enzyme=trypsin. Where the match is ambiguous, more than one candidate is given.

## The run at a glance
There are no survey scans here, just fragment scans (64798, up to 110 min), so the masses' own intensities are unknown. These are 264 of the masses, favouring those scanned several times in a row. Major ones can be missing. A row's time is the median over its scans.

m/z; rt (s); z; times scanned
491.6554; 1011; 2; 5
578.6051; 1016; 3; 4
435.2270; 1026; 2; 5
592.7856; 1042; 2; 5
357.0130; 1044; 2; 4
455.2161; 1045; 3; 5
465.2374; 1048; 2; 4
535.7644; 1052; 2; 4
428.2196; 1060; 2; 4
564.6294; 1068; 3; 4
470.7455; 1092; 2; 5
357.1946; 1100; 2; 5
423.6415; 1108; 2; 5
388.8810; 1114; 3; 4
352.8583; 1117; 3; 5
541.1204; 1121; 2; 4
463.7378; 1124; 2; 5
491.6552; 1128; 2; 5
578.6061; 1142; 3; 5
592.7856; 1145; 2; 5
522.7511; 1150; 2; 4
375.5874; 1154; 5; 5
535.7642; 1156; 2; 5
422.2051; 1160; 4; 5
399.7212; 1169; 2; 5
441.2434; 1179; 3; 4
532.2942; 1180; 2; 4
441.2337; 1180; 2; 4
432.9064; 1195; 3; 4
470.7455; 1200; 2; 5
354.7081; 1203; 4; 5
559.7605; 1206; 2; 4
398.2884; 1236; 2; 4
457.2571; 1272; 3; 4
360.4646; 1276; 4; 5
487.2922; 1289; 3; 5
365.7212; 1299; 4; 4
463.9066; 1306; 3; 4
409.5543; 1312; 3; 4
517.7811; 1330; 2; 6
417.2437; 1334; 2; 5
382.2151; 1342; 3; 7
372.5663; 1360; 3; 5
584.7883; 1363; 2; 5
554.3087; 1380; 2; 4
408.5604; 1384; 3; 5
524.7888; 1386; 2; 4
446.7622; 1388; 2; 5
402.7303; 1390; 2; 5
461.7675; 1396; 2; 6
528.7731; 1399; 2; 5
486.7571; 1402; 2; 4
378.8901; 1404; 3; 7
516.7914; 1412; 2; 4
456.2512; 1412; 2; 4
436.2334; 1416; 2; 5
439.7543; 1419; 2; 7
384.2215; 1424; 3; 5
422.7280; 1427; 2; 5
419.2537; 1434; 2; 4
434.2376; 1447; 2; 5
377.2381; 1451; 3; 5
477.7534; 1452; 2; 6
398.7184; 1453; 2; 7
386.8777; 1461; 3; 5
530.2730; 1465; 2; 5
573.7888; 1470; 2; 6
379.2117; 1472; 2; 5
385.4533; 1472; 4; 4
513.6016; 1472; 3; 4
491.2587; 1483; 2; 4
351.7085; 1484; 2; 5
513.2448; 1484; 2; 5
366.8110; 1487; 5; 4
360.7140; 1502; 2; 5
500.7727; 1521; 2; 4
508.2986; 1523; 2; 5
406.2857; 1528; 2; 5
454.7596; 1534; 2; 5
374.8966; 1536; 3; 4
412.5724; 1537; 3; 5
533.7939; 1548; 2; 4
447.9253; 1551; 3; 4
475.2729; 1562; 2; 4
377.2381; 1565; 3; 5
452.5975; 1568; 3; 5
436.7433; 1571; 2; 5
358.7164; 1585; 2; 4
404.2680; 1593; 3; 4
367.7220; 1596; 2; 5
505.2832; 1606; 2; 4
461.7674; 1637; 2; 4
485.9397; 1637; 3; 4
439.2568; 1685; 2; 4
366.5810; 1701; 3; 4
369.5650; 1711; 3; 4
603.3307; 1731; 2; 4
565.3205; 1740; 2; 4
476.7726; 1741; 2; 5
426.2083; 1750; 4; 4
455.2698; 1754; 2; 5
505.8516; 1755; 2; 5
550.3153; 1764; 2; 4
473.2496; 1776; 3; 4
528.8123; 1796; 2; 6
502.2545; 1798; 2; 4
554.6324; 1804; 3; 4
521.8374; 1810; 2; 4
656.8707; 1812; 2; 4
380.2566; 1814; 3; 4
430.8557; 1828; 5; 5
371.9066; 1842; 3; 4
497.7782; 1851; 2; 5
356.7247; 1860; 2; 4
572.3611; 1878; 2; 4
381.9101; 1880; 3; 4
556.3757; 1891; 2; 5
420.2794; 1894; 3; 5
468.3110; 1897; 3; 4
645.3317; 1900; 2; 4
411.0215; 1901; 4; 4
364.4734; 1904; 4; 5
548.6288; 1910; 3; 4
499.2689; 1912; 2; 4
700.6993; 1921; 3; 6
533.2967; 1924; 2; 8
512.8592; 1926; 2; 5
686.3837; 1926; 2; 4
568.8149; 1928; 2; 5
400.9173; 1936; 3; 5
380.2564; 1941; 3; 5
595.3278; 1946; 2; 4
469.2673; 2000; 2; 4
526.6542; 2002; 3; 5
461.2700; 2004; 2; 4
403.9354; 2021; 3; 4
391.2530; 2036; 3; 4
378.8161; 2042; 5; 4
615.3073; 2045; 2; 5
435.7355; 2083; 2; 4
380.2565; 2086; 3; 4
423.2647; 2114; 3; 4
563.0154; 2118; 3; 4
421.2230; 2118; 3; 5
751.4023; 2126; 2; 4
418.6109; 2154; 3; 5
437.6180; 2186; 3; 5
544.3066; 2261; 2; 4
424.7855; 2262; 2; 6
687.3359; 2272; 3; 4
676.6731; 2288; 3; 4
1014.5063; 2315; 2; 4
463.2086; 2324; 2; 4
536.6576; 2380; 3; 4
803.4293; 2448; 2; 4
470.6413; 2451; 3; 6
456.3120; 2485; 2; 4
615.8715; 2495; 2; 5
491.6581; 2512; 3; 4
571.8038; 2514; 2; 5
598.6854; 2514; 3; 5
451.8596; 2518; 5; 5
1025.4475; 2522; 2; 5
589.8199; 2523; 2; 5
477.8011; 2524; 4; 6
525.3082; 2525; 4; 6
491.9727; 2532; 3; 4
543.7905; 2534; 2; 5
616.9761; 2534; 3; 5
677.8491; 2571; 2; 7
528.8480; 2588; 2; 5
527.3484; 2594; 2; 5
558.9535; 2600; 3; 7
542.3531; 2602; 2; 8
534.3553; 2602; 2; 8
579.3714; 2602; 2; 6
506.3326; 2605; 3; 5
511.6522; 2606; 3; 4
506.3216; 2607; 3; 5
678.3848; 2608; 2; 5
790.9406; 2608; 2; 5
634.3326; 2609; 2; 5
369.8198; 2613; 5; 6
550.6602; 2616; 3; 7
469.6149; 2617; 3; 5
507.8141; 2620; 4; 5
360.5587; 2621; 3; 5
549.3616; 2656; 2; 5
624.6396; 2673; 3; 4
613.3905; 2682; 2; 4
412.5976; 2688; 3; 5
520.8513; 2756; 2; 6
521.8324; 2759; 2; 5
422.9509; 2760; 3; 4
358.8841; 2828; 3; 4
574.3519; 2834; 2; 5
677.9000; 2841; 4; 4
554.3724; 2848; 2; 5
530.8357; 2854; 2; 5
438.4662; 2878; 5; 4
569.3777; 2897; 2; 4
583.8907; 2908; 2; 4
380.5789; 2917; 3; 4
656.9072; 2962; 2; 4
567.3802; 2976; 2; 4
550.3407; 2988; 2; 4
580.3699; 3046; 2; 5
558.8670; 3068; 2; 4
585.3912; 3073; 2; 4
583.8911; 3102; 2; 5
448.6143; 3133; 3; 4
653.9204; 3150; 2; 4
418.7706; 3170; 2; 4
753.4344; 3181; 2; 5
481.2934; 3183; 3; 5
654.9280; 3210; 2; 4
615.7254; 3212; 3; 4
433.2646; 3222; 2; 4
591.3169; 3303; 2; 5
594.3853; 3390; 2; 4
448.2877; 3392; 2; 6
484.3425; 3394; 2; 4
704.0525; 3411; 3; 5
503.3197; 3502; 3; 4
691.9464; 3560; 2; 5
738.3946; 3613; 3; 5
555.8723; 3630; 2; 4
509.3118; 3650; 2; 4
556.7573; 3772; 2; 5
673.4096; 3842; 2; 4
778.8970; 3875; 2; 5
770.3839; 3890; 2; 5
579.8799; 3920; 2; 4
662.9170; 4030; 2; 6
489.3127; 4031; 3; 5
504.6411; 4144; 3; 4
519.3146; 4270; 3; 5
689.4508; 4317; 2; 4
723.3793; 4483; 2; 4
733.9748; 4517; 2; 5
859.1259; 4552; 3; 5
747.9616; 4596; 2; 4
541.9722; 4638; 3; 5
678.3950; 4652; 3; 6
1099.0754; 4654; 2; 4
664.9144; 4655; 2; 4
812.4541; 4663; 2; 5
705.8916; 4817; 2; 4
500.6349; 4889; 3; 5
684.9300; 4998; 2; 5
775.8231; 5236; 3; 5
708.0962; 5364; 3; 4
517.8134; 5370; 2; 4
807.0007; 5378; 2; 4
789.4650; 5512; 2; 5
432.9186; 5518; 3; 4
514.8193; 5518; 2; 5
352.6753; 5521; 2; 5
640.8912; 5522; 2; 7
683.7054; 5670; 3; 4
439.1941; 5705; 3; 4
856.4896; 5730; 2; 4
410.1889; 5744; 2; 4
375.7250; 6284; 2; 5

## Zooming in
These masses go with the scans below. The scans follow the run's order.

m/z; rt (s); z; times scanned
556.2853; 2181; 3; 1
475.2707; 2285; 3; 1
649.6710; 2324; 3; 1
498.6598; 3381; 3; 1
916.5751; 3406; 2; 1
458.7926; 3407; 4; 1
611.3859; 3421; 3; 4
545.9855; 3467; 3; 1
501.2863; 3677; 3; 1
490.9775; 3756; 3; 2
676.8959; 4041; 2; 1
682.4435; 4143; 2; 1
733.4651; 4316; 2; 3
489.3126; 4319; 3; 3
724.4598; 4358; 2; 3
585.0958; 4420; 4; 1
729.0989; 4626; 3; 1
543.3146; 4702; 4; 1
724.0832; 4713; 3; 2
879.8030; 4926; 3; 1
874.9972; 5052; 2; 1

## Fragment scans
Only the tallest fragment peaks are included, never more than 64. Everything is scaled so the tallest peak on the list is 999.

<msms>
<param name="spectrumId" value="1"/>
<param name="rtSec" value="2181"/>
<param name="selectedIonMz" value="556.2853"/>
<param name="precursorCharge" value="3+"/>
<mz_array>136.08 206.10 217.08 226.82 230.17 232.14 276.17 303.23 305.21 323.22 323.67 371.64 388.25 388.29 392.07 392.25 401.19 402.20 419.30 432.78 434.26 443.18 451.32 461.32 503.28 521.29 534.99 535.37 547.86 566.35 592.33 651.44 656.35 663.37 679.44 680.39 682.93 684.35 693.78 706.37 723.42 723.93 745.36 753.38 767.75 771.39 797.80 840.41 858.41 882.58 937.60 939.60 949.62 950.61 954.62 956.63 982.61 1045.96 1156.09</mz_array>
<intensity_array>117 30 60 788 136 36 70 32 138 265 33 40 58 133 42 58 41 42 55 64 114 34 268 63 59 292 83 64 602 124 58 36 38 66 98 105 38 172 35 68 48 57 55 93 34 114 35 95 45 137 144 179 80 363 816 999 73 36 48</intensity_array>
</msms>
Peak assignments: [(451.32, "y(1) +K(+304.21)"), (566.35, "y(2) +D"), (680.39, "y(3) +N"), (434.26, "b(1) +(+304.21)-E"), (521.29, "b(2) +S"), (684.35, "b(3) +Y"), (771.39, "b(4) +S"), (858.41, "b(5) +S"), (663.37, "y(3)-NH3"), (503.28, "b(2)-H2O"), (753.38, "b(4)-H2O"), (840.41, "b(5)-H2O"), (656.35, "a(3)"), (136.08, "imm. Y"), (305.21, "intact tag")]
Candidate: (+304.21)-ESYSSENDK(+304.21)
Confidence: 0.99
Also possible: n/a

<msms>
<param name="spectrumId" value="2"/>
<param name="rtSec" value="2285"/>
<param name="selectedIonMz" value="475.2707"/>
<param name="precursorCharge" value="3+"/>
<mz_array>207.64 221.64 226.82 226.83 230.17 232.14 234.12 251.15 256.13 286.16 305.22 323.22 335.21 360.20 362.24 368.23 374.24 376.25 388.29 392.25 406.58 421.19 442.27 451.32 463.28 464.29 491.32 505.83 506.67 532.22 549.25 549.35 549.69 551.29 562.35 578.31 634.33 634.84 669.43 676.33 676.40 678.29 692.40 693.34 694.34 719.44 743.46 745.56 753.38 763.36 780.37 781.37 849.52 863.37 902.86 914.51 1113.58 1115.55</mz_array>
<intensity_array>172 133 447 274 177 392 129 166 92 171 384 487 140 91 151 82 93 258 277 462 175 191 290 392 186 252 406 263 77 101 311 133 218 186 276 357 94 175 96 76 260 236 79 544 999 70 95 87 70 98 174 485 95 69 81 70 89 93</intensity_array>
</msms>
Peak assignments: none
Candidate: no confident match

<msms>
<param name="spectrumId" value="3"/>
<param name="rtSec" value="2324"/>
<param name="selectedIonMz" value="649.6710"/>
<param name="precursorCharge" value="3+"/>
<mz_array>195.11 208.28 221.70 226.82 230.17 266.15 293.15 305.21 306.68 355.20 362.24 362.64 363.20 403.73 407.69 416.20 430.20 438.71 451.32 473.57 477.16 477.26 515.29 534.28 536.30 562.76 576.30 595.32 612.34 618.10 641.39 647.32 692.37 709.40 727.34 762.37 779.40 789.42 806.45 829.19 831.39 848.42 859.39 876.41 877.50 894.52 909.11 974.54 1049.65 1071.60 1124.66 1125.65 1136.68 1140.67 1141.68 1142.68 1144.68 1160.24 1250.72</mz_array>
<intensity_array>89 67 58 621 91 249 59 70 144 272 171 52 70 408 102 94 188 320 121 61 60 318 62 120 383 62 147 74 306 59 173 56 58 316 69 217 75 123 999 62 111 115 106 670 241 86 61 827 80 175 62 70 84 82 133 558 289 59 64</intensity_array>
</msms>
Peak assignments: [(515.29, "y(5)"), (612.34, "y(6) +P"), (306.68, "y(6)++"), (709.40, "y(7) +P"), (355.20, "y(7)++"), (806.45, "y(8) +P"), (403.73, "y(8)++"), (877.50, "y(9) +A"), (974.54, "y(10) +P"), (1071.60, "y(11) +P"), (536.30, "y(11)++"), (362.24, "b(1) +(+304.21)-G"), (477.26, "b(2) +N(+0.98)"), (534.28, "b(3) +G"), (762.37, "b(5) +NN"), (876.41, "b(6) +N"), (595.32, "y(6)-NH3"), (692.37, "y(7)-NH3"), (789.42, "y(8)-NH3"), (859.39, "b(6)-NH3"), (848.42, "a(6)"), (195.11, "int. PP"), (266.15, "int. PPA"), (363.20, "int. PPAP"), (305.21, "intact tag")]
Candidate: (+304.21)-GN(+0.98)GNNNPPAPPPPGSVR
Confidence: 0.99
Also possible: n/a

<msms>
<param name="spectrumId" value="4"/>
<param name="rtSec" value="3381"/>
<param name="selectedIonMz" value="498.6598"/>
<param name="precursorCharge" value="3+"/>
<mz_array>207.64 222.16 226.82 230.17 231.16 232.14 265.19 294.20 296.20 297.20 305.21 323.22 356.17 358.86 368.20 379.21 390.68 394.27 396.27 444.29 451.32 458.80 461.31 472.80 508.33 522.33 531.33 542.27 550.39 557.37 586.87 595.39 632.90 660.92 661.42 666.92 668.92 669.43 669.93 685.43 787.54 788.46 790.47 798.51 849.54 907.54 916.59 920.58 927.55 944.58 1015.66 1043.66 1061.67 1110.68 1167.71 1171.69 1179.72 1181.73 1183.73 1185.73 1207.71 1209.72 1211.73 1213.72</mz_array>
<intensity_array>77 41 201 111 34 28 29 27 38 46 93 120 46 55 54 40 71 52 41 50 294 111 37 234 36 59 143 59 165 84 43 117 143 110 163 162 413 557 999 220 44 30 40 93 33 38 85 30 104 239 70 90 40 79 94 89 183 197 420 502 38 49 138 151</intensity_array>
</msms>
Peak assignments: [(451.32, "y(1) +K(+304.21)"), (550.39, "y(2) +V"), (849.54, "y(5) +GLE"), (920.58, "y(6) +A"), (461.31, "b(1) +(+304.21)-R"), (231.16, "b(1)++"), (323.22, "b(3)++ +IA"), (944.58, "b(6) +GLE"), (472.80, "b(6)++"), (1043.66, "b(7) +V"), (522.33, "b(7)++"), (661.42, "y(3)-H2O"), (1015.66, "y(7)-H2O"), (508.33, "y(7)-H2O++"), (557.37, "b(2)-NH3"), (685.43, "b(4)-NH3"), (798.51, "b(5)-NH3"), (927.55, "b(6)-NH3"), (916.59, "a(6)"), (305.21, "intact tag")]
Candidate: (+304.21)-RIAGLEVK(+304.21)
Confidence: 0.95
Also possible: n/a

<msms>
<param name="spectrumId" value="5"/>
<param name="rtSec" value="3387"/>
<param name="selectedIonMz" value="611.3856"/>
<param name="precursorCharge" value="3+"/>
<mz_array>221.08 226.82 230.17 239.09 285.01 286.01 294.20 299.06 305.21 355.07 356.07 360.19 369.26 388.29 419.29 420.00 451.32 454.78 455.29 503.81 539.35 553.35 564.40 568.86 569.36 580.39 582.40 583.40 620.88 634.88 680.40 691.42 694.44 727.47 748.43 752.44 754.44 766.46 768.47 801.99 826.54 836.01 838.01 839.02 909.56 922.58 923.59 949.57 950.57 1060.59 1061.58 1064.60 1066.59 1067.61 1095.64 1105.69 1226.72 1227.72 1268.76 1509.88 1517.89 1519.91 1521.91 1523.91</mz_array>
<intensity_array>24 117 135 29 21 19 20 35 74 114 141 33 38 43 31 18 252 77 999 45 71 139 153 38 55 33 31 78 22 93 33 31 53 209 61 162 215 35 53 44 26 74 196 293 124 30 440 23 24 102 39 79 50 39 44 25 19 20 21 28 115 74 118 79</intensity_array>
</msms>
Peak assignments: [(451.32, "y(1) +K(+304.21)"), (564.40, "y(2) +L"), (727.47, "y(3) +Y"), (826.54, "y(4) +V"), (923.59, "y(5) +P"), (1095.64, "y(7) +GD"), (369.26, "b(1)++ +(+304.21)-K(+304.21)"), (909.56, "b(3) +GD"), (455.29, "b(3)++"), (503.81, "b(4)++ +P"), (1105.69, "b(5) +V"), (553.35, "b(5)++"), (1268.76, "b(6) +Y"), (634.88, "b(6)++"), (691.42, "b(7)++ +L"), (360.19, "int. PVY"), (305.21, "intact tag")]
Candidate: (+304.21)-K(+304.21)GDPVYLK(+304.21)
Confidence: 0.99
Also possible: n/a

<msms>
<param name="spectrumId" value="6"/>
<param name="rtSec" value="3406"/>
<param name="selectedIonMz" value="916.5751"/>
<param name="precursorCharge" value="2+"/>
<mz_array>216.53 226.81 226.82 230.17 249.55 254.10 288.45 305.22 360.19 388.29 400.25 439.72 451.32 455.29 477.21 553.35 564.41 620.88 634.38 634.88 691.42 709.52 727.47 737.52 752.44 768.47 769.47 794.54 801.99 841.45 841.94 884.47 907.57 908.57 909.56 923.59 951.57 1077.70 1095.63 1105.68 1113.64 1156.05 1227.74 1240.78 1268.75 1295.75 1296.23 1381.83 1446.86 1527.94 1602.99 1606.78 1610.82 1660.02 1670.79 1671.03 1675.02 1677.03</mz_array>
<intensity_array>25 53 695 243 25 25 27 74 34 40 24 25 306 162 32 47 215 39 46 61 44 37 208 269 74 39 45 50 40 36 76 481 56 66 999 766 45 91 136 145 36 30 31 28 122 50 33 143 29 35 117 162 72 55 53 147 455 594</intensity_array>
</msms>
The same neutral mass as scan 5, in a different charge state and at about the same time. Shared peaks include that scan's b(6), b(6)++, b(7)++, y(1), y(2), y(3), y(5) and y(7).
Peak assignments: [(451.32, "y(1) +K(+304.21)"), (564.41, "y(2) +L"), (727.47, "y(3) +Y"), (923.59, "y(5) +PV"), (1095.63, "y(7) +GD"), (737.52, "b(1) +(+304.21)-K(+304.21)"), (794.54, "b(2) +G"), (909.56, "b(3) +D"), (1105.68, "b(5) +PV"), (553.35, "b(5)++"), (1268.75, "b(6) +Y"), (634.88, "b(6)++"), (1381.83, "b(7) +L"), (691.42, "b(7)++"), (709.52, "a(1)"), (1077.70, "a(5)"), (907.57, "precursor-H2O++"), (360.19, "int. PVY"), (305.22, "intact tag")]
Candidate: (+304.21)-K(+304.21)GDPVYLK(+304.21)
Confidence: 0.99
Also possible: n/a

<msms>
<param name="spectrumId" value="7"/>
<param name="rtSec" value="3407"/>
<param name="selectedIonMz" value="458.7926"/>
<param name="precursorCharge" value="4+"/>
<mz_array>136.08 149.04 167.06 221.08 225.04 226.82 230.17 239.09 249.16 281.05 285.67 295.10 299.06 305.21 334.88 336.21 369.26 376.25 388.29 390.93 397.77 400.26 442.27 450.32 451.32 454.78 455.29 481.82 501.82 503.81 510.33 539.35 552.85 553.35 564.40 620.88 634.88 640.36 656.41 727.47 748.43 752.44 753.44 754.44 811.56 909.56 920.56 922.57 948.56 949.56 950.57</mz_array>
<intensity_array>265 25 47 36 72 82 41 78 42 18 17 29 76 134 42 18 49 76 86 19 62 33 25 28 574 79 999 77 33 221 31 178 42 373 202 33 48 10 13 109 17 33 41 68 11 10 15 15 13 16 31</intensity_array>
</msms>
Same neutral mass as scan 6, at another charge and at about the same time. Shared peaks include that scan's b(3), b(5)++, b(6)++, y(1), y(2) and y(3).
Peak assignments: [(451.32, "y(1) +K(+304.21)"), (564.40, "y(2) +L"), (727.47, "y(3) +Y"), (369.26, "b(1)++ +(+304.21)-K(+304.21)"), (397.77, "b(2)++ +G"), (909.56, "b(3) +D"), (455.29, "b(3)++"), (503.81, "b(4)++ +P"), (553.35, "b(5)++ +V"), (634.88, "b(6)++ +Y"), (136.08, "imm. Y"), (305.21, "intact tag")]
Candidate: (+304.21)-K(+304.21)GDPVYLK(+304.21)
Confidence: 0.99
Also possible: n/a

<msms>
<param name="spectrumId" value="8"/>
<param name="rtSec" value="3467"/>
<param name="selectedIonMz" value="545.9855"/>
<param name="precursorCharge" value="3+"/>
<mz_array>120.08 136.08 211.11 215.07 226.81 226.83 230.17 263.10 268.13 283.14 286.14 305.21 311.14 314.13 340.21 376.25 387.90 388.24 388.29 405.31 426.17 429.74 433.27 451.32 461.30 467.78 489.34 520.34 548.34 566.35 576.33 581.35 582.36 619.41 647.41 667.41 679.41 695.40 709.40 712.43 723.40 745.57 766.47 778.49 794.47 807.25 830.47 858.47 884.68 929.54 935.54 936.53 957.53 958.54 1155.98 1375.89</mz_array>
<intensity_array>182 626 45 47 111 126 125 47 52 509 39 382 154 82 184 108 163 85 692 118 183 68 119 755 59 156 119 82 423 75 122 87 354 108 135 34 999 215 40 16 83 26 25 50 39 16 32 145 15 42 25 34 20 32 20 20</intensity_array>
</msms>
Peak assignments: [(451.32, "y(1) +K(+304.21)"), (582.36, "y(2) +M"), (679.41, "y(3) +P"), (340.21, "y(3)++"), (311.14, "b(2) +YF"), (426.17, "b(3) +D"), (858.47, "b(4) +K(+304.21)"), (429.74, "b(4)++"), (957.53, "b(5) +V"), (283.14, "a(2)"), (830.47, "a(4)"), (929.54, "a(5)"), (263.10, "int. FD"), (520.34, "int. DK(+304.21)-CO"), (548.34, "int. DK(+304.21)"), (647.41, "int. DK(+304.21)V"), (695.40, "int. FDK(+304.21)"), (794.47, "int. FDK(+304.21)V"), (120.08, "imm. F"), (136.08, "imm. Y"), (305.21, "intact tag")]
Candidate: YFDK(+304.21)VPMK(+304.21)
Confidence: 0.99
Also possible: n/a

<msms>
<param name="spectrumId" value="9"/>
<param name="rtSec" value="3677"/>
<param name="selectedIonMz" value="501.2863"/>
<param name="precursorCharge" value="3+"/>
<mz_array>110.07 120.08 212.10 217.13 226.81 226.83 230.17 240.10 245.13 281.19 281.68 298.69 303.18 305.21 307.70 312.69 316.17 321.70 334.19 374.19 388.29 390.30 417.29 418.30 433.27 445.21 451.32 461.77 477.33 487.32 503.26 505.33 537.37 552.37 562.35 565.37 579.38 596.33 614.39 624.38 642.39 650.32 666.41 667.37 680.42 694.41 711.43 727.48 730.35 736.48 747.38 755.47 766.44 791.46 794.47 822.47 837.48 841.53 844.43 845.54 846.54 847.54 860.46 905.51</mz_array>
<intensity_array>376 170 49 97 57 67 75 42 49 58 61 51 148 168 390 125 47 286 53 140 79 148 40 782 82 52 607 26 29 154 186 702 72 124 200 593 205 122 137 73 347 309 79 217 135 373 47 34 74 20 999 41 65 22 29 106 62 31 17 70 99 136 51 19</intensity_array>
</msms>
Peak assignments: [(303.18, "y(2) +QR"), (503.26, "y(4) +AE"), (650.32, "y(5) +F"), (747.38, "y(6) +P"), (374.19, "y(6)++"), (860.46, "y(7) +L"), (418.30, "b(1) +(+304.21)-L"), (505.33, "b(2) +S"), (642.39, "b(3) +H"), (321.70, "b(3)++"), (755.47, "b(4) +L"), (730.35, "y(6)-NH3"), (487.32, "b(2)-H2O"), (624.38, "b(3)-H2O"), (312.69, "b(3)-H2O++"), (390.30, "a(1)"), (477.33, "a(2)"), (614.39, "a(3)"), (727.48, "a(4)"), (217.13, "int. PF-CO"), (245.13, "int. PF"), (316.17, "int. PFA"), (445.21, "int. PFAE"), (110.07, "imm. H"), (120.08, "imm. F"), (305.21, "intact tag")]
Candidate: (+304.21)-LSHLPFAEQR
Confidence: 0.99
Also possible: n/a
Probably co-isolated: (+304.21)-QYAVALTK(+304.21), charge 3, m/z 501.31; its peaks: y(1) 451.32, y(2) 552.37, b(2) 596.33, b(3) 667.37, y(4) 736.48, b(4) 766.44, b(5) 837.48

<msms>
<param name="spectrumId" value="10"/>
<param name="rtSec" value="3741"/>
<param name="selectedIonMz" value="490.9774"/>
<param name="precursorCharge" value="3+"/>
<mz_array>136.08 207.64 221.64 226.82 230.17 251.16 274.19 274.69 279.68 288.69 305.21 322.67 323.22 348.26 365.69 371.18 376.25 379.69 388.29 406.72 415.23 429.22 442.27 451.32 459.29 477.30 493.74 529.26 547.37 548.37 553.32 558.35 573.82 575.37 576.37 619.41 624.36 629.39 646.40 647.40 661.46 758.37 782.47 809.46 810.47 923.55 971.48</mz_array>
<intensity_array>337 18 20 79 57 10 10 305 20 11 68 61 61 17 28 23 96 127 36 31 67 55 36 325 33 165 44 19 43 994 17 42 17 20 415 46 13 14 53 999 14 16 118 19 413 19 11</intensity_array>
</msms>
Peak assignments: [(451.32, "y(1) +K(+304.21)"), (548.37, "y(2) +P"), (274.69, "y(2)++"), (661.46, "y(3) +I"), (376.25, "b(1) +(+304.21)-A"), (477.30, "b(2) +T"), (576.37, "b(3) +V"), (647.40, "b(4) +A"), (810.47, "b(5) +Y"), (923.55, "b(6) +I"), (459.29, "b(2)-H2O"), (558.35, "b(3)-H2O"), (629.39, "b(4)-H2O"), (348.26, "a(1)"), (619.41, "a(4)"), (782.47, "a(5)"), (136.08, "imm. Y"), (305.21, "intact tag")]
Candidate: (+304.21)-ATVAYIPK(+304.21)
Confidence: 0.99
Also possible: n/a

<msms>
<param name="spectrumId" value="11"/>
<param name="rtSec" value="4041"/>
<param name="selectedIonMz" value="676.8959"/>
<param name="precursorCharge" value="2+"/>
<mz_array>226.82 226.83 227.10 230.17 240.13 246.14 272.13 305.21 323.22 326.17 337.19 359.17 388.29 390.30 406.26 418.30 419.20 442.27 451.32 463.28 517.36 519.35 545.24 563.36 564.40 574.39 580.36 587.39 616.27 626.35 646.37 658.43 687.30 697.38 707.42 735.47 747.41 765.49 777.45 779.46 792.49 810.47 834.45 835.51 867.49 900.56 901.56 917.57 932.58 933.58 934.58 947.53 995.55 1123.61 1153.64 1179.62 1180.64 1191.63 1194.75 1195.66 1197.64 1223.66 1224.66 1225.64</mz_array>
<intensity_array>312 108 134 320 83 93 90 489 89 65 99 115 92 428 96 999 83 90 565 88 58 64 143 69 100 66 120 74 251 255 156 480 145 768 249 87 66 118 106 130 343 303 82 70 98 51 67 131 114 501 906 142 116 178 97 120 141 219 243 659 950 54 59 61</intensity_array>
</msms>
Peak assignments: [(646.37, "y(5)"), (747.41, "y(6) +T"), (834.45, "y(7) +S"), (947.53, "y(8) +L"), (406.26, "b(1) +(+304.21)-T"), (519.35, "b(2) +L"), (707.42, "b(4) +ST"), (917.57, "b(6) +PL"), (272.13, "y(2)-NH3"), (419.20, "y(3)-NH3"), (305.21, "intact tag")]
Candidate: (+304.21)-TLSTPLFNR
Confidence: 0.90
Also possible: n/a
Probably co-isolated: (+304.21)-ASYAIGQQIGGNLK(+304.21), charge 3, m/z 676.73; its peaks: y(1) 451.32, b(2) 463.28, y(2) 564.40, b(3) 626.35, b(4) 697.38, y(4) 735.47, y(5) 792.49, b(5) 810.47, b(6) 867.49, b(7) 995.55, b(8) 1123.61

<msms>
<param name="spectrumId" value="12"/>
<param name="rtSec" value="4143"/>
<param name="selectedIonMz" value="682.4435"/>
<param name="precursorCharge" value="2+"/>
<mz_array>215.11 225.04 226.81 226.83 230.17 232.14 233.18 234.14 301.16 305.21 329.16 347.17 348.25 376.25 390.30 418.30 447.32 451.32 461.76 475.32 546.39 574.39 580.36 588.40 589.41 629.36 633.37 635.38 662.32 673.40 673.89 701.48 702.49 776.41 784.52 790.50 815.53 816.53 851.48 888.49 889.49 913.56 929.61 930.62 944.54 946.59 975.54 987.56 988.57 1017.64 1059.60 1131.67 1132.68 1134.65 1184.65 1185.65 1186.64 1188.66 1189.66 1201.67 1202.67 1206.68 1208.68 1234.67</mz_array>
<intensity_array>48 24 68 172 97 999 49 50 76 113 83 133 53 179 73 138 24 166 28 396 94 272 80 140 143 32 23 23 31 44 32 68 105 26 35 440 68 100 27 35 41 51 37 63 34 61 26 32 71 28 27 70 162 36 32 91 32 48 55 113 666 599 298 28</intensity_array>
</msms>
Peak assignments: [(451.32, "y(1) +K(+304.21)"), (580.36, "y(2) +E"), (790.50, "y(4) +PL"), (946.59, "y(6) +GV"), (418.30, "b(1) +(+304.21)-L"), (475.32, "b(2) +G"), (574.39, "b(3) +V"), (784.52, "b(5) +PL"), (913.56, "b(6) +E"), (390.30, "a(1)"), (447.32, "a(2)"), (546.39, "a(3)"), (305.21, "intact tag")]
Candidate: (+304.21)-LGVPLEK(+304.21)
Confidence: 0.80
Also possible: none of these (confidence 0.20)

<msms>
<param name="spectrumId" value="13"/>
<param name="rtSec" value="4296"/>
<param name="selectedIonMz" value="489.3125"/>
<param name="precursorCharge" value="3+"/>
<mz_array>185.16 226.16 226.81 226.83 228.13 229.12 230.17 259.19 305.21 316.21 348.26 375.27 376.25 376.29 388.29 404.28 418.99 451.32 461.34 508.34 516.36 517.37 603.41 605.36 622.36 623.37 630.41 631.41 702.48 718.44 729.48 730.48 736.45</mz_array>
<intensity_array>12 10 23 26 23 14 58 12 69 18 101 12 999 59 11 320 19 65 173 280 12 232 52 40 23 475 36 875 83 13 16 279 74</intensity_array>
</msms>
Peak assignments: [(451.32, "y(1) +K(+304.21)"), (226.16, "y(1)++"), (508.34, "y(2) +G"), (623.37, "y(3) +N(+0.98)"), (736.45, "y(4) +I"), (404.28, "b(1) +(+304.21)-V"), (517.37, "b(2) +I"), (631.41, "b(3) +N"), (730.48, "b(4) +V"), (605.36, "y(3)-H2O"), (718.44, "y(4)-H2O"), (376.29, "a(1)"), (603.41, "a(3)"), (702.48, "a(4)"), (228.13, "int. IN"), (229.12, "int. IN(+0.98)"), (305.21, "intact tag")]
Candidate: (+304.21)-VINVIN(+0.98)GK(+304.21)
Confidence: 0.99
Also possible: n/a

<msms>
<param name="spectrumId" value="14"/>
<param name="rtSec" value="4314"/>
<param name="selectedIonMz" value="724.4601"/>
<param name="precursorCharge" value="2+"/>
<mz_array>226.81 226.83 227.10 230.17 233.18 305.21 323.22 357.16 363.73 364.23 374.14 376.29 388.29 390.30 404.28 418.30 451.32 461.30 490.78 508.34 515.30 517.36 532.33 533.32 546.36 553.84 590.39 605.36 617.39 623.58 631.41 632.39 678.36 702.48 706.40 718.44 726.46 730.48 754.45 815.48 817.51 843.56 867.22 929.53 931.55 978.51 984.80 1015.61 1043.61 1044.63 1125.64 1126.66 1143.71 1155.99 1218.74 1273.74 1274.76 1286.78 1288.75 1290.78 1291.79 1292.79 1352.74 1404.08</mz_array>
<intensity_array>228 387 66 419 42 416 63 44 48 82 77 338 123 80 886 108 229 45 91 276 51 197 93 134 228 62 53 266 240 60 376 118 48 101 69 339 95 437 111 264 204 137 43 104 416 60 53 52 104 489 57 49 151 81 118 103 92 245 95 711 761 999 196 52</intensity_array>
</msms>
Relative to scan 13, this peptide measures about 18.01 Da lighter. The peaks in common include that scan's b(1), b(2), b(3), b(4), y(1) and y(2). Shifted by that mass: scan 13's y(3) to 605.36, y(4) to 718.44.
Peak assignments: [(451.32, "y(1) +K(+304.21)"), (508.34, "y(2) +G"), (605.36, "y(3) +N(-17.03)"), (718.44, "y(4) +I"), (817.51, "y(5) +V"), (931.55, "y(6) +N"), (1044.63, "y(7) +I"), (404.28, "b(1) +(+304.21)-V"), (517.36, "b(2) +I"), (631.41, "b(3) +N"), (730.48, "b(4) +V"), (843.56, "b(5) +I"), (376.29, "a(1)"), (702.48, "a(4)"), (305.21, "intact tag")]
Candidate: (+304.21)-VINVIN(-17.03)GK(+304.21)
Confidence: 0.90
Also possible: n/a

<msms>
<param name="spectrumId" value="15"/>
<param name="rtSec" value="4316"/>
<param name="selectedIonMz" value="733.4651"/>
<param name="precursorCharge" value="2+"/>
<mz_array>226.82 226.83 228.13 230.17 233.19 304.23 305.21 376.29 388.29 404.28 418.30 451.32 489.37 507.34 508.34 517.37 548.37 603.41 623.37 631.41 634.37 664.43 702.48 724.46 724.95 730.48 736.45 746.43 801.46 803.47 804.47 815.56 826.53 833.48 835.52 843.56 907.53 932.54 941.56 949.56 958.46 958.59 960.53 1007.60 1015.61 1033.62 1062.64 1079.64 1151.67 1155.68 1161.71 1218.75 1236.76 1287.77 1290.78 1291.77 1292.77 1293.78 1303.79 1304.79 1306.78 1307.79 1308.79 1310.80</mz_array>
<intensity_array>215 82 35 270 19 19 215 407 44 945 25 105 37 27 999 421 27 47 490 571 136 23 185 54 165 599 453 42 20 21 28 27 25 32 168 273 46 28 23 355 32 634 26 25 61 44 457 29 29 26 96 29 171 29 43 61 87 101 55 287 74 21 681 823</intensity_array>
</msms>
Same neutral mass as scan 13, at another charge and at about the same time. Shared peaks include that scan's b(1), b(2), b(3), b(4), y(1), y(2), y(3) and y(4).
Peak assignments: [(451.32, "y(1) +K(+304.21)"), (508.34, "y(2) +G"), (623.37, "y(3) +N(+0.98)"), (736.45, "y(4) +I"), (835.52, "y(5) +V"), (949.56, "y(6) +N"), (1062.64, "y(7) +I"), (404.28, "b(1) +(+304.21)-V"), (517.37, "b(2) +I"), (631.41, "b(3) +N"), (730.48, "b(4) +V"), (843.56, "b(5) +I"), (958.59, "b(6) +N(+0.98)"), (1015.61, "b(7) +G"), (932.54, "y(6)-NH3"), (826.53, "b(5)-NH3"), (941.56, "b(6)-NH3"), (376.29, "a(1)"), (489.37, "a(2)"), (603.41, "a(3)"), (702.48, "a(4)"), (815.56, "a(5)"), (724.46, "precursor-H2O++"), (724.95, "precursor-NH3++"), (228.13, "int. IN"), (305.21, "intact tag")]
Candidate: (+304.21)-VINVIN(+0.98)GK(+304.21)
Confidence: 0.99
Also possible: n/a

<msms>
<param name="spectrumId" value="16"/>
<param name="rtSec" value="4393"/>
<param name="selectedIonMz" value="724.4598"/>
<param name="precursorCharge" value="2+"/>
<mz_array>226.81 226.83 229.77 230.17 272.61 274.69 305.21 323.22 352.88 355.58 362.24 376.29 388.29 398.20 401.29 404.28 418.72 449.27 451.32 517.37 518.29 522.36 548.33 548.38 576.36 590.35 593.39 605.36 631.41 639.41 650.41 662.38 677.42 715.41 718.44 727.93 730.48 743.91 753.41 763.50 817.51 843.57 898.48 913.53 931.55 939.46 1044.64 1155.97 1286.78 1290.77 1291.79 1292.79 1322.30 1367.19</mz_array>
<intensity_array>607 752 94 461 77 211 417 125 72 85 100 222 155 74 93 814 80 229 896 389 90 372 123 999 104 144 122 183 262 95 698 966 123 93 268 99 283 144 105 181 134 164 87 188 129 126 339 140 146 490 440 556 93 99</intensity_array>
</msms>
The same precursor as scan 14. The peaks in common include that scan's b(4), b(5), y(1), y(3), y(4), y(5), y(6) and y(7).
Peak assignments: [(451.32, "y(1) +K(+304.21)"), (605.36, "y(3) +N(-17.03)G"), (718.44, "y(4) +I"), (817.51, "y(5) +V"), (931.55, "y(6) +N"), (1044.64, "y(7) +I"), (404.28, "b(1) +(+304.21)-V"), (517.37, "b(2) +I"), (631.41, "b(3) +N"), (730.48, "b(4) +V"), (843.57, "b(5) +I"), (376.29, "a(1)"), (305.21, "intact tag")]
Candidate: (+304.21)-VINVIN(-17.03)GK(+304.21)
Confidence: 0.75
Also possible: none of these (confidence 0.25)

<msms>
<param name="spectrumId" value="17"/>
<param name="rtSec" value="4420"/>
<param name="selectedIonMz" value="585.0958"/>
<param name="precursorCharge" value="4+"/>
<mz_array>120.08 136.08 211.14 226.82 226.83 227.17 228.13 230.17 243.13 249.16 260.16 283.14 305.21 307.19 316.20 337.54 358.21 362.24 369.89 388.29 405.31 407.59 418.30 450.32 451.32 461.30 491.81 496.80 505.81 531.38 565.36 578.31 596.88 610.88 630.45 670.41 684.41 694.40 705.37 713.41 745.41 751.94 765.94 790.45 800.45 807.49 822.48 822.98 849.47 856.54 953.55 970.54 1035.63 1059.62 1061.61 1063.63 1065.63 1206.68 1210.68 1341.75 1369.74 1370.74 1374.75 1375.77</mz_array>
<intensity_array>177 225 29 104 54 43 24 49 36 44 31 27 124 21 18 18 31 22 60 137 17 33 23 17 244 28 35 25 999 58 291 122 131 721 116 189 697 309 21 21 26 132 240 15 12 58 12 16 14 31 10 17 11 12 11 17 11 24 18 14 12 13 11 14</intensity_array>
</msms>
Peak assignments: [(451.32, "y(1) +K(+304.21)"), (565.36, "y(2) +N"), (694.40, "y(3) +E"), (807.49, "y(4) +I"), (970.54, "y(5) +Y"), (362.24, "b(1) +(+304.21)-G"), (578.31, "b(3) +TD"), (505.81, "b(4)++ +K(+304.21)"), (610.88, "b(6)++ +PL"), (684.41, "b(7)++ +F"), (765.94, "b(8)++ +Y"), (822.48, "b(9)++ +I"), (790.45, "y(4)-NH3"), (496.80, "b(4)-H2O++"), (211.14, "int. PL"), (243.13, "int. IE"), (358.21, "int. PLF"), (120.08, "imm. F"), (136.08, "imm. Y"), (305.21, "intact tag"), (822.98, "b(9)++ isotope")]
Candidate: (+304.21)-GTDK(+304.21)PLFYIENK(+304.21)
Confidence: 0.99
Also possible: n/a

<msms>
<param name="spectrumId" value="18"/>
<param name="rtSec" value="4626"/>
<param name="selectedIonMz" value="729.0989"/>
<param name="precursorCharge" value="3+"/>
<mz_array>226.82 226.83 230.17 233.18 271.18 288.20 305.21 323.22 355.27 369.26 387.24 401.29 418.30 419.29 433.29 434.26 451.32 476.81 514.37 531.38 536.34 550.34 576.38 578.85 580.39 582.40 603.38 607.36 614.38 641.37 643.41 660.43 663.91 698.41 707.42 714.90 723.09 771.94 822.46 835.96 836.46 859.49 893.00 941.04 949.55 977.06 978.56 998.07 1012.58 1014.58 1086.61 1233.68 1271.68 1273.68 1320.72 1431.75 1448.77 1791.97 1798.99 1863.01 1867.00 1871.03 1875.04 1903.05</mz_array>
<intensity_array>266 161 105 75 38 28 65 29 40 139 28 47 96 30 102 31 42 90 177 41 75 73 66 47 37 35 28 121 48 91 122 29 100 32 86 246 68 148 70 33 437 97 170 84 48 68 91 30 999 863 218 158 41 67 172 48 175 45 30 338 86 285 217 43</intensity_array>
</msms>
Peak assignments: [(288.20, "y(2) +LR"), (401.29, "y(3) +L"), (514.37, "y(4) +I"), (643.41, "y(5) +E"), (859.49, "y(7) +SE"), (1086.61, "y(10) +GGL"), (1233.68, "y(11) +F"), (1320.72, "y(12) +S"), (1448.77, "y(13) +Q"), (369.26, "b(1)++ +(+304.21)-K(+304.21)"), (433.29, "b(2)++ +Q"), (476.81, "b(3)++ +S"), (550.34, "b(4)++ +F"), (578.85, "b(5)++ +G"), (607.36, "b(6)++ +G"), (663.91, "b(7)++ +L"), (707.42, "b(8)++ +S"), (771.94, "b(9)++ +E"), (836.46, "b(10)++ +E"), (893.00, "b(11)++ +I"), (949.55, "b(12)++ +L"), (271.18, "y(2)-NH3"), (1431.75, "y(13)-NH3"), (698.41, "b(8)-H2O++"), (941.04, "b(12)-NH3++"), (723.09, "precursor-H2O+++"), (305.21, "intact tag")]
Candidate: (+304.21)-K(+304.21)QSFGGLSEEILLR
Confidence: 0.99
Also possible: n/a

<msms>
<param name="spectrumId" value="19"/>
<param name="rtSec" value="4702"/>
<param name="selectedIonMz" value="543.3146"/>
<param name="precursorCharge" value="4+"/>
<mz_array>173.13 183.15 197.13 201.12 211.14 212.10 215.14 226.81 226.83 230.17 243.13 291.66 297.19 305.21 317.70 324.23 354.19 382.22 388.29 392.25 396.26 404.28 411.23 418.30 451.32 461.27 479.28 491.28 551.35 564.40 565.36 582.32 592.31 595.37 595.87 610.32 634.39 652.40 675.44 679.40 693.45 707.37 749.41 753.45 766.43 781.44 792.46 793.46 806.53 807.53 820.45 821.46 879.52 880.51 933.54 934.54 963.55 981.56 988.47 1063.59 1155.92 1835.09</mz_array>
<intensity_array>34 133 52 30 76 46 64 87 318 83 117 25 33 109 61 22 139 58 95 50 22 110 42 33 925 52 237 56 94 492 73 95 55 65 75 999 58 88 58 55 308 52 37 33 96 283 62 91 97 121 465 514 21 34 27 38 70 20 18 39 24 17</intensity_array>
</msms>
Peak assignments: [(451.32, "y(1) +K(+304.21)"), (565.36, "y(2) +N"), (679.40, "y(3) +N"), (766.43, "y(4) +S"), (879.52, "y(5) +L"), (404.28, "b(1) +(+304.21)-V"), (551.35, "b(2) +F"), (652.40, "b(3) +T"), (781.44, "b(4) +E"), (880.51, "b(5) +V"), (981.56, "b(6) +T"), (749.41, "y(4)-NH3"), (634.39, "b(3)-H2O"), (963.55, "b(6)-H2O"), (212.10, "int. GGP"), (305.21, "intact tag")]
Candidate: (+304.21)-VFTEVTVGGPLSNNK(+304.21)
Confidence: 0.99
Also possible: n/a
Probably co-isolated: (+304.21)-SSMPIIELK(+304.21), charge 3, m/z 542.66; its peaks: b(2) 479.28, y(2) 564.40, b(3) 610.32, y(3) 693.45, b(4) 707.37, y(4) 806.53, b(5) 820.45, b(6) 933.54

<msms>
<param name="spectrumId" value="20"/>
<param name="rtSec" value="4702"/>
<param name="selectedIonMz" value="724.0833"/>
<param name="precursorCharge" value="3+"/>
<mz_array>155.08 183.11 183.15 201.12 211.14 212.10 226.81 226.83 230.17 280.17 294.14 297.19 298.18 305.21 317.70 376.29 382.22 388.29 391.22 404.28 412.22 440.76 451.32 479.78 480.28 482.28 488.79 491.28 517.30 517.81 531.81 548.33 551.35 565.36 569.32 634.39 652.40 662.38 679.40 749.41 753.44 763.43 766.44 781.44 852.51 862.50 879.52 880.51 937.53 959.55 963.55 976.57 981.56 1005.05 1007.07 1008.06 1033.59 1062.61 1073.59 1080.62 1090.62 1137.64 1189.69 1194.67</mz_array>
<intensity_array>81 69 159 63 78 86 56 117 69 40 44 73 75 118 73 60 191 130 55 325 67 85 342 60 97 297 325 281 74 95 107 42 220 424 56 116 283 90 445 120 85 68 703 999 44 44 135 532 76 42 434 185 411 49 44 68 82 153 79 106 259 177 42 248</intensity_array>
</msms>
Same neutral mass as scan 19, in a different charge state and at about the same time. Recurring here: scan 19's b(4), b(5), b(6), y(1), y(2), y(3), y(4) and y(5).
Peak assignments: [(451.32, "y(1) +K(+304.21)"), (565.36, "y(2) +N"), (679.40, "y(3) +N"), (766.44, "y(4) +S"), (879.52, "y(5) +L"), (976.57, "y(6) +P"), (488.79, "y(6)++"), (1033.59, "y(7) +G"), (517.30, "y(7)++"), (1090.62, "y(8) +G"), (1189.69, "y(9) +V"), (404.28, "b(1) +(+304.21)-V"), (551.35, "b(2) +F"), (652.40, "b(3) +T"), (781.44, "b(4) +E"), (880.51, "b(5) +V"), (981.56, "b(6) +T"), (1080.62, "b(7) +V"), (1137.64, "b(8) +G"), (1194.67, "b(9) +G"), (548.33, "y(2)-NH3"), (662.38, "y(3)-NH3"), (749.41, "y(4)-NH3"), (959.55, "y(6)-NH3"), (479.78, "y(6)-H2O++"), (480.28, "y(6)-NH3++"), (1073.59, "y(8)-NH3"), (634.39, "b(3)-H2O"), (763.43, "b(4)-H2O"), (862.50, "b(5)-H2O"), (963.55, "b(6)-H2O"), (1062.61, "b(7)-H2O"), (376.29, "a(1)"), (753.44, "a(4)"), (852.51, "a(5)"), (155.08, "int. GP"), (183.11, "int. VT-H2O"), (183.15, "int. PL-CO"), (201.12, "int. VT"), (211.14, "int. PL"), (212.10, "int. GGP"), (280.17, "int. PLS-H2O"), (298.18, "int. PLS"), (412.22, "int. PLSN"), (305.21, "intact tag")]
Candidate: (+304.21)-VFTEVTVGGPLSNNK(+304.21)
Confidence: 0.99
Also possible: n/a

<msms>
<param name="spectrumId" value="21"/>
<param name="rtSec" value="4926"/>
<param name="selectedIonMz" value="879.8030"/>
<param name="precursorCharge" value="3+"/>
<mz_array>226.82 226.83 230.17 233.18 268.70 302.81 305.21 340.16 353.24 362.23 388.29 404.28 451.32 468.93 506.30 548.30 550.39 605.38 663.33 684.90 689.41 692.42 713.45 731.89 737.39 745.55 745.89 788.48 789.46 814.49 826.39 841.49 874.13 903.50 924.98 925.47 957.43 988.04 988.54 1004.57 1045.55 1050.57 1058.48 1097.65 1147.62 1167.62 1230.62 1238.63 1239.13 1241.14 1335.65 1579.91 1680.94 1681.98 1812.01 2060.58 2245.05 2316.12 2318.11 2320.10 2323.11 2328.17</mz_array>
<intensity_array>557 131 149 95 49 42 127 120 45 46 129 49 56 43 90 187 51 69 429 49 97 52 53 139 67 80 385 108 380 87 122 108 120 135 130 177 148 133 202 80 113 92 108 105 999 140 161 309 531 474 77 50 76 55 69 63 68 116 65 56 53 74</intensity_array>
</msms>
Peak assignments: [(506.30, "y(4)"), (789.46, "y(7) +PSV"), (903.50, "y(8) +N"), (1050.57, "y(9) +F"), (1147.62, "y(10) +P"), (1579.91, "y(11) +K(+304.21)"), (1812.01, "y(13) +MT"), (988.04, "y(14)++ +Y"), (1045.55, "y(15)++ +D"), (362.23, "b(1) +(+304.21)-G"), (548.30, "b(3) +AD"), (663.33, "b(4) +D"), (826.39, "b(5) +Y"), (957.43, "b(6) +M"), (1058.48, "b(7) +T"), (745.89, "b(8)++ +K(+304.21)"), (924.98, "b(11)++ +PFN"), (874.13, "precursor-NH3+++"), (305.21, "intact tag"), (925.47, "b(11)++ isotope"), (988.54, "y(14)++ isotope")]
Candidate: (+304.21)-GADDYMTK(+304.21)PFNPSVFIAR
Confidence: 0.99
Also possible: n/a

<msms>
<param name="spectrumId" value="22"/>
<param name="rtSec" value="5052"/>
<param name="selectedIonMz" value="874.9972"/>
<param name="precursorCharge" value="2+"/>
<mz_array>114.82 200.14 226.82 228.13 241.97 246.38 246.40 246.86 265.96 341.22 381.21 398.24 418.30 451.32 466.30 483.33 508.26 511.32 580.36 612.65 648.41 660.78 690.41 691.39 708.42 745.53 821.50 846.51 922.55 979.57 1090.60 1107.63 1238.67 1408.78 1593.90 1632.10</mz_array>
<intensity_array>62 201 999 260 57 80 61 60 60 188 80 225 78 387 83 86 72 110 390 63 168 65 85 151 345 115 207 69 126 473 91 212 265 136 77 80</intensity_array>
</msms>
Peak assignments: [(451.32, "y(1) +K(+304.21)"), (580.36, "y(2) +E"), (708.42, "y(3) +Q"), (821.50, "y(4) +L"), (922.55, "y(5) +T"), (979.57, "y(6) +G"), (1107.63, "y(7) +Q"), (1238.67, "y(8) +M"), (1408.78, "y(10) +GL"), (228.13, "b(2) +NL"), (341.22, "b(3) +L"), (398.24, "b(4) +G"), (511.32, "b(5) +L"), (690.41, "y(3)-H2O"), (691.39, "y(3)-NH3"), (1090.60, "y(7)-NH3"), (381.21, "b(4)-NH3"), (200.14, "a(2)"), (483.33, "a(5)")]
Candidate: NLLGLMQGTLQEK(+304.21)
Confidence: 0.99
Also possible: n/a

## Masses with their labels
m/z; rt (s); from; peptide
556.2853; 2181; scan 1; (+304.21)-ESYSSENDK(+304.21)
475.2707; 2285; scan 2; unknown
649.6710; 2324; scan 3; (+304.21)-GN(+0.98)GNNNPPAPPPPGSVR
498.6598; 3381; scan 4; (+304.21)-RIAGLEVK(+304.21)
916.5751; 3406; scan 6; (+304.21)-K(+304.21)GDPVYLK(+304.21)
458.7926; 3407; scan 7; (+304.21)-K(+304.21)GDPVYLK(+304.21)
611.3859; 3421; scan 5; (+304.21)-K(+304.21)GDPVYLK(+304.21)
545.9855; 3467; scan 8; YFDK(+304.21)VPMK(+304.21)
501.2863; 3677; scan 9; (+304.21)-LSHLPFAEQR
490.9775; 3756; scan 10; (+304.21)-ATVAYIPK(+304.21)
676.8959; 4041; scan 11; (+304.21)-TLSTPLFNR
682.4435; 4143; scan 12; (+304.21)-LGVPLEK(+304.21) (uncertain)
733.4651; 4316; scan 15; (+304.21)-VINVIN(+0.98)GK(+304.21)
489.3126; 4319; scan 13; (+304.21)-VINVIN(+0.98)GK(+304.21)
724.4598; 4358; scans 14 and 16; (+304.21)-VINVIN(-17.03)GK(+304.21)
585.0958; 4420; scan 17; (+304.21)-GTDK(+304.21)PLFYIENK(+304.21)
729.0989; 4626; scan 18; (+304.21)-K(+304.21)QSFGGLSEEILLR
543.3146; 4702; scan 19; (+304.21)-VFTEVTVGGPLSNNK(+304.21)
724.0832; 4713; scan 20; (+304.21)-VFTEVTVGGPLSNNK(+304.21)
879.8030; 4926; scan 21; (+304.21)-GADDYMTK(+304.21)PFNPSVFIAR
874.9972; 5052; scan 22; NLLGLMQGTLQEK(+304.21)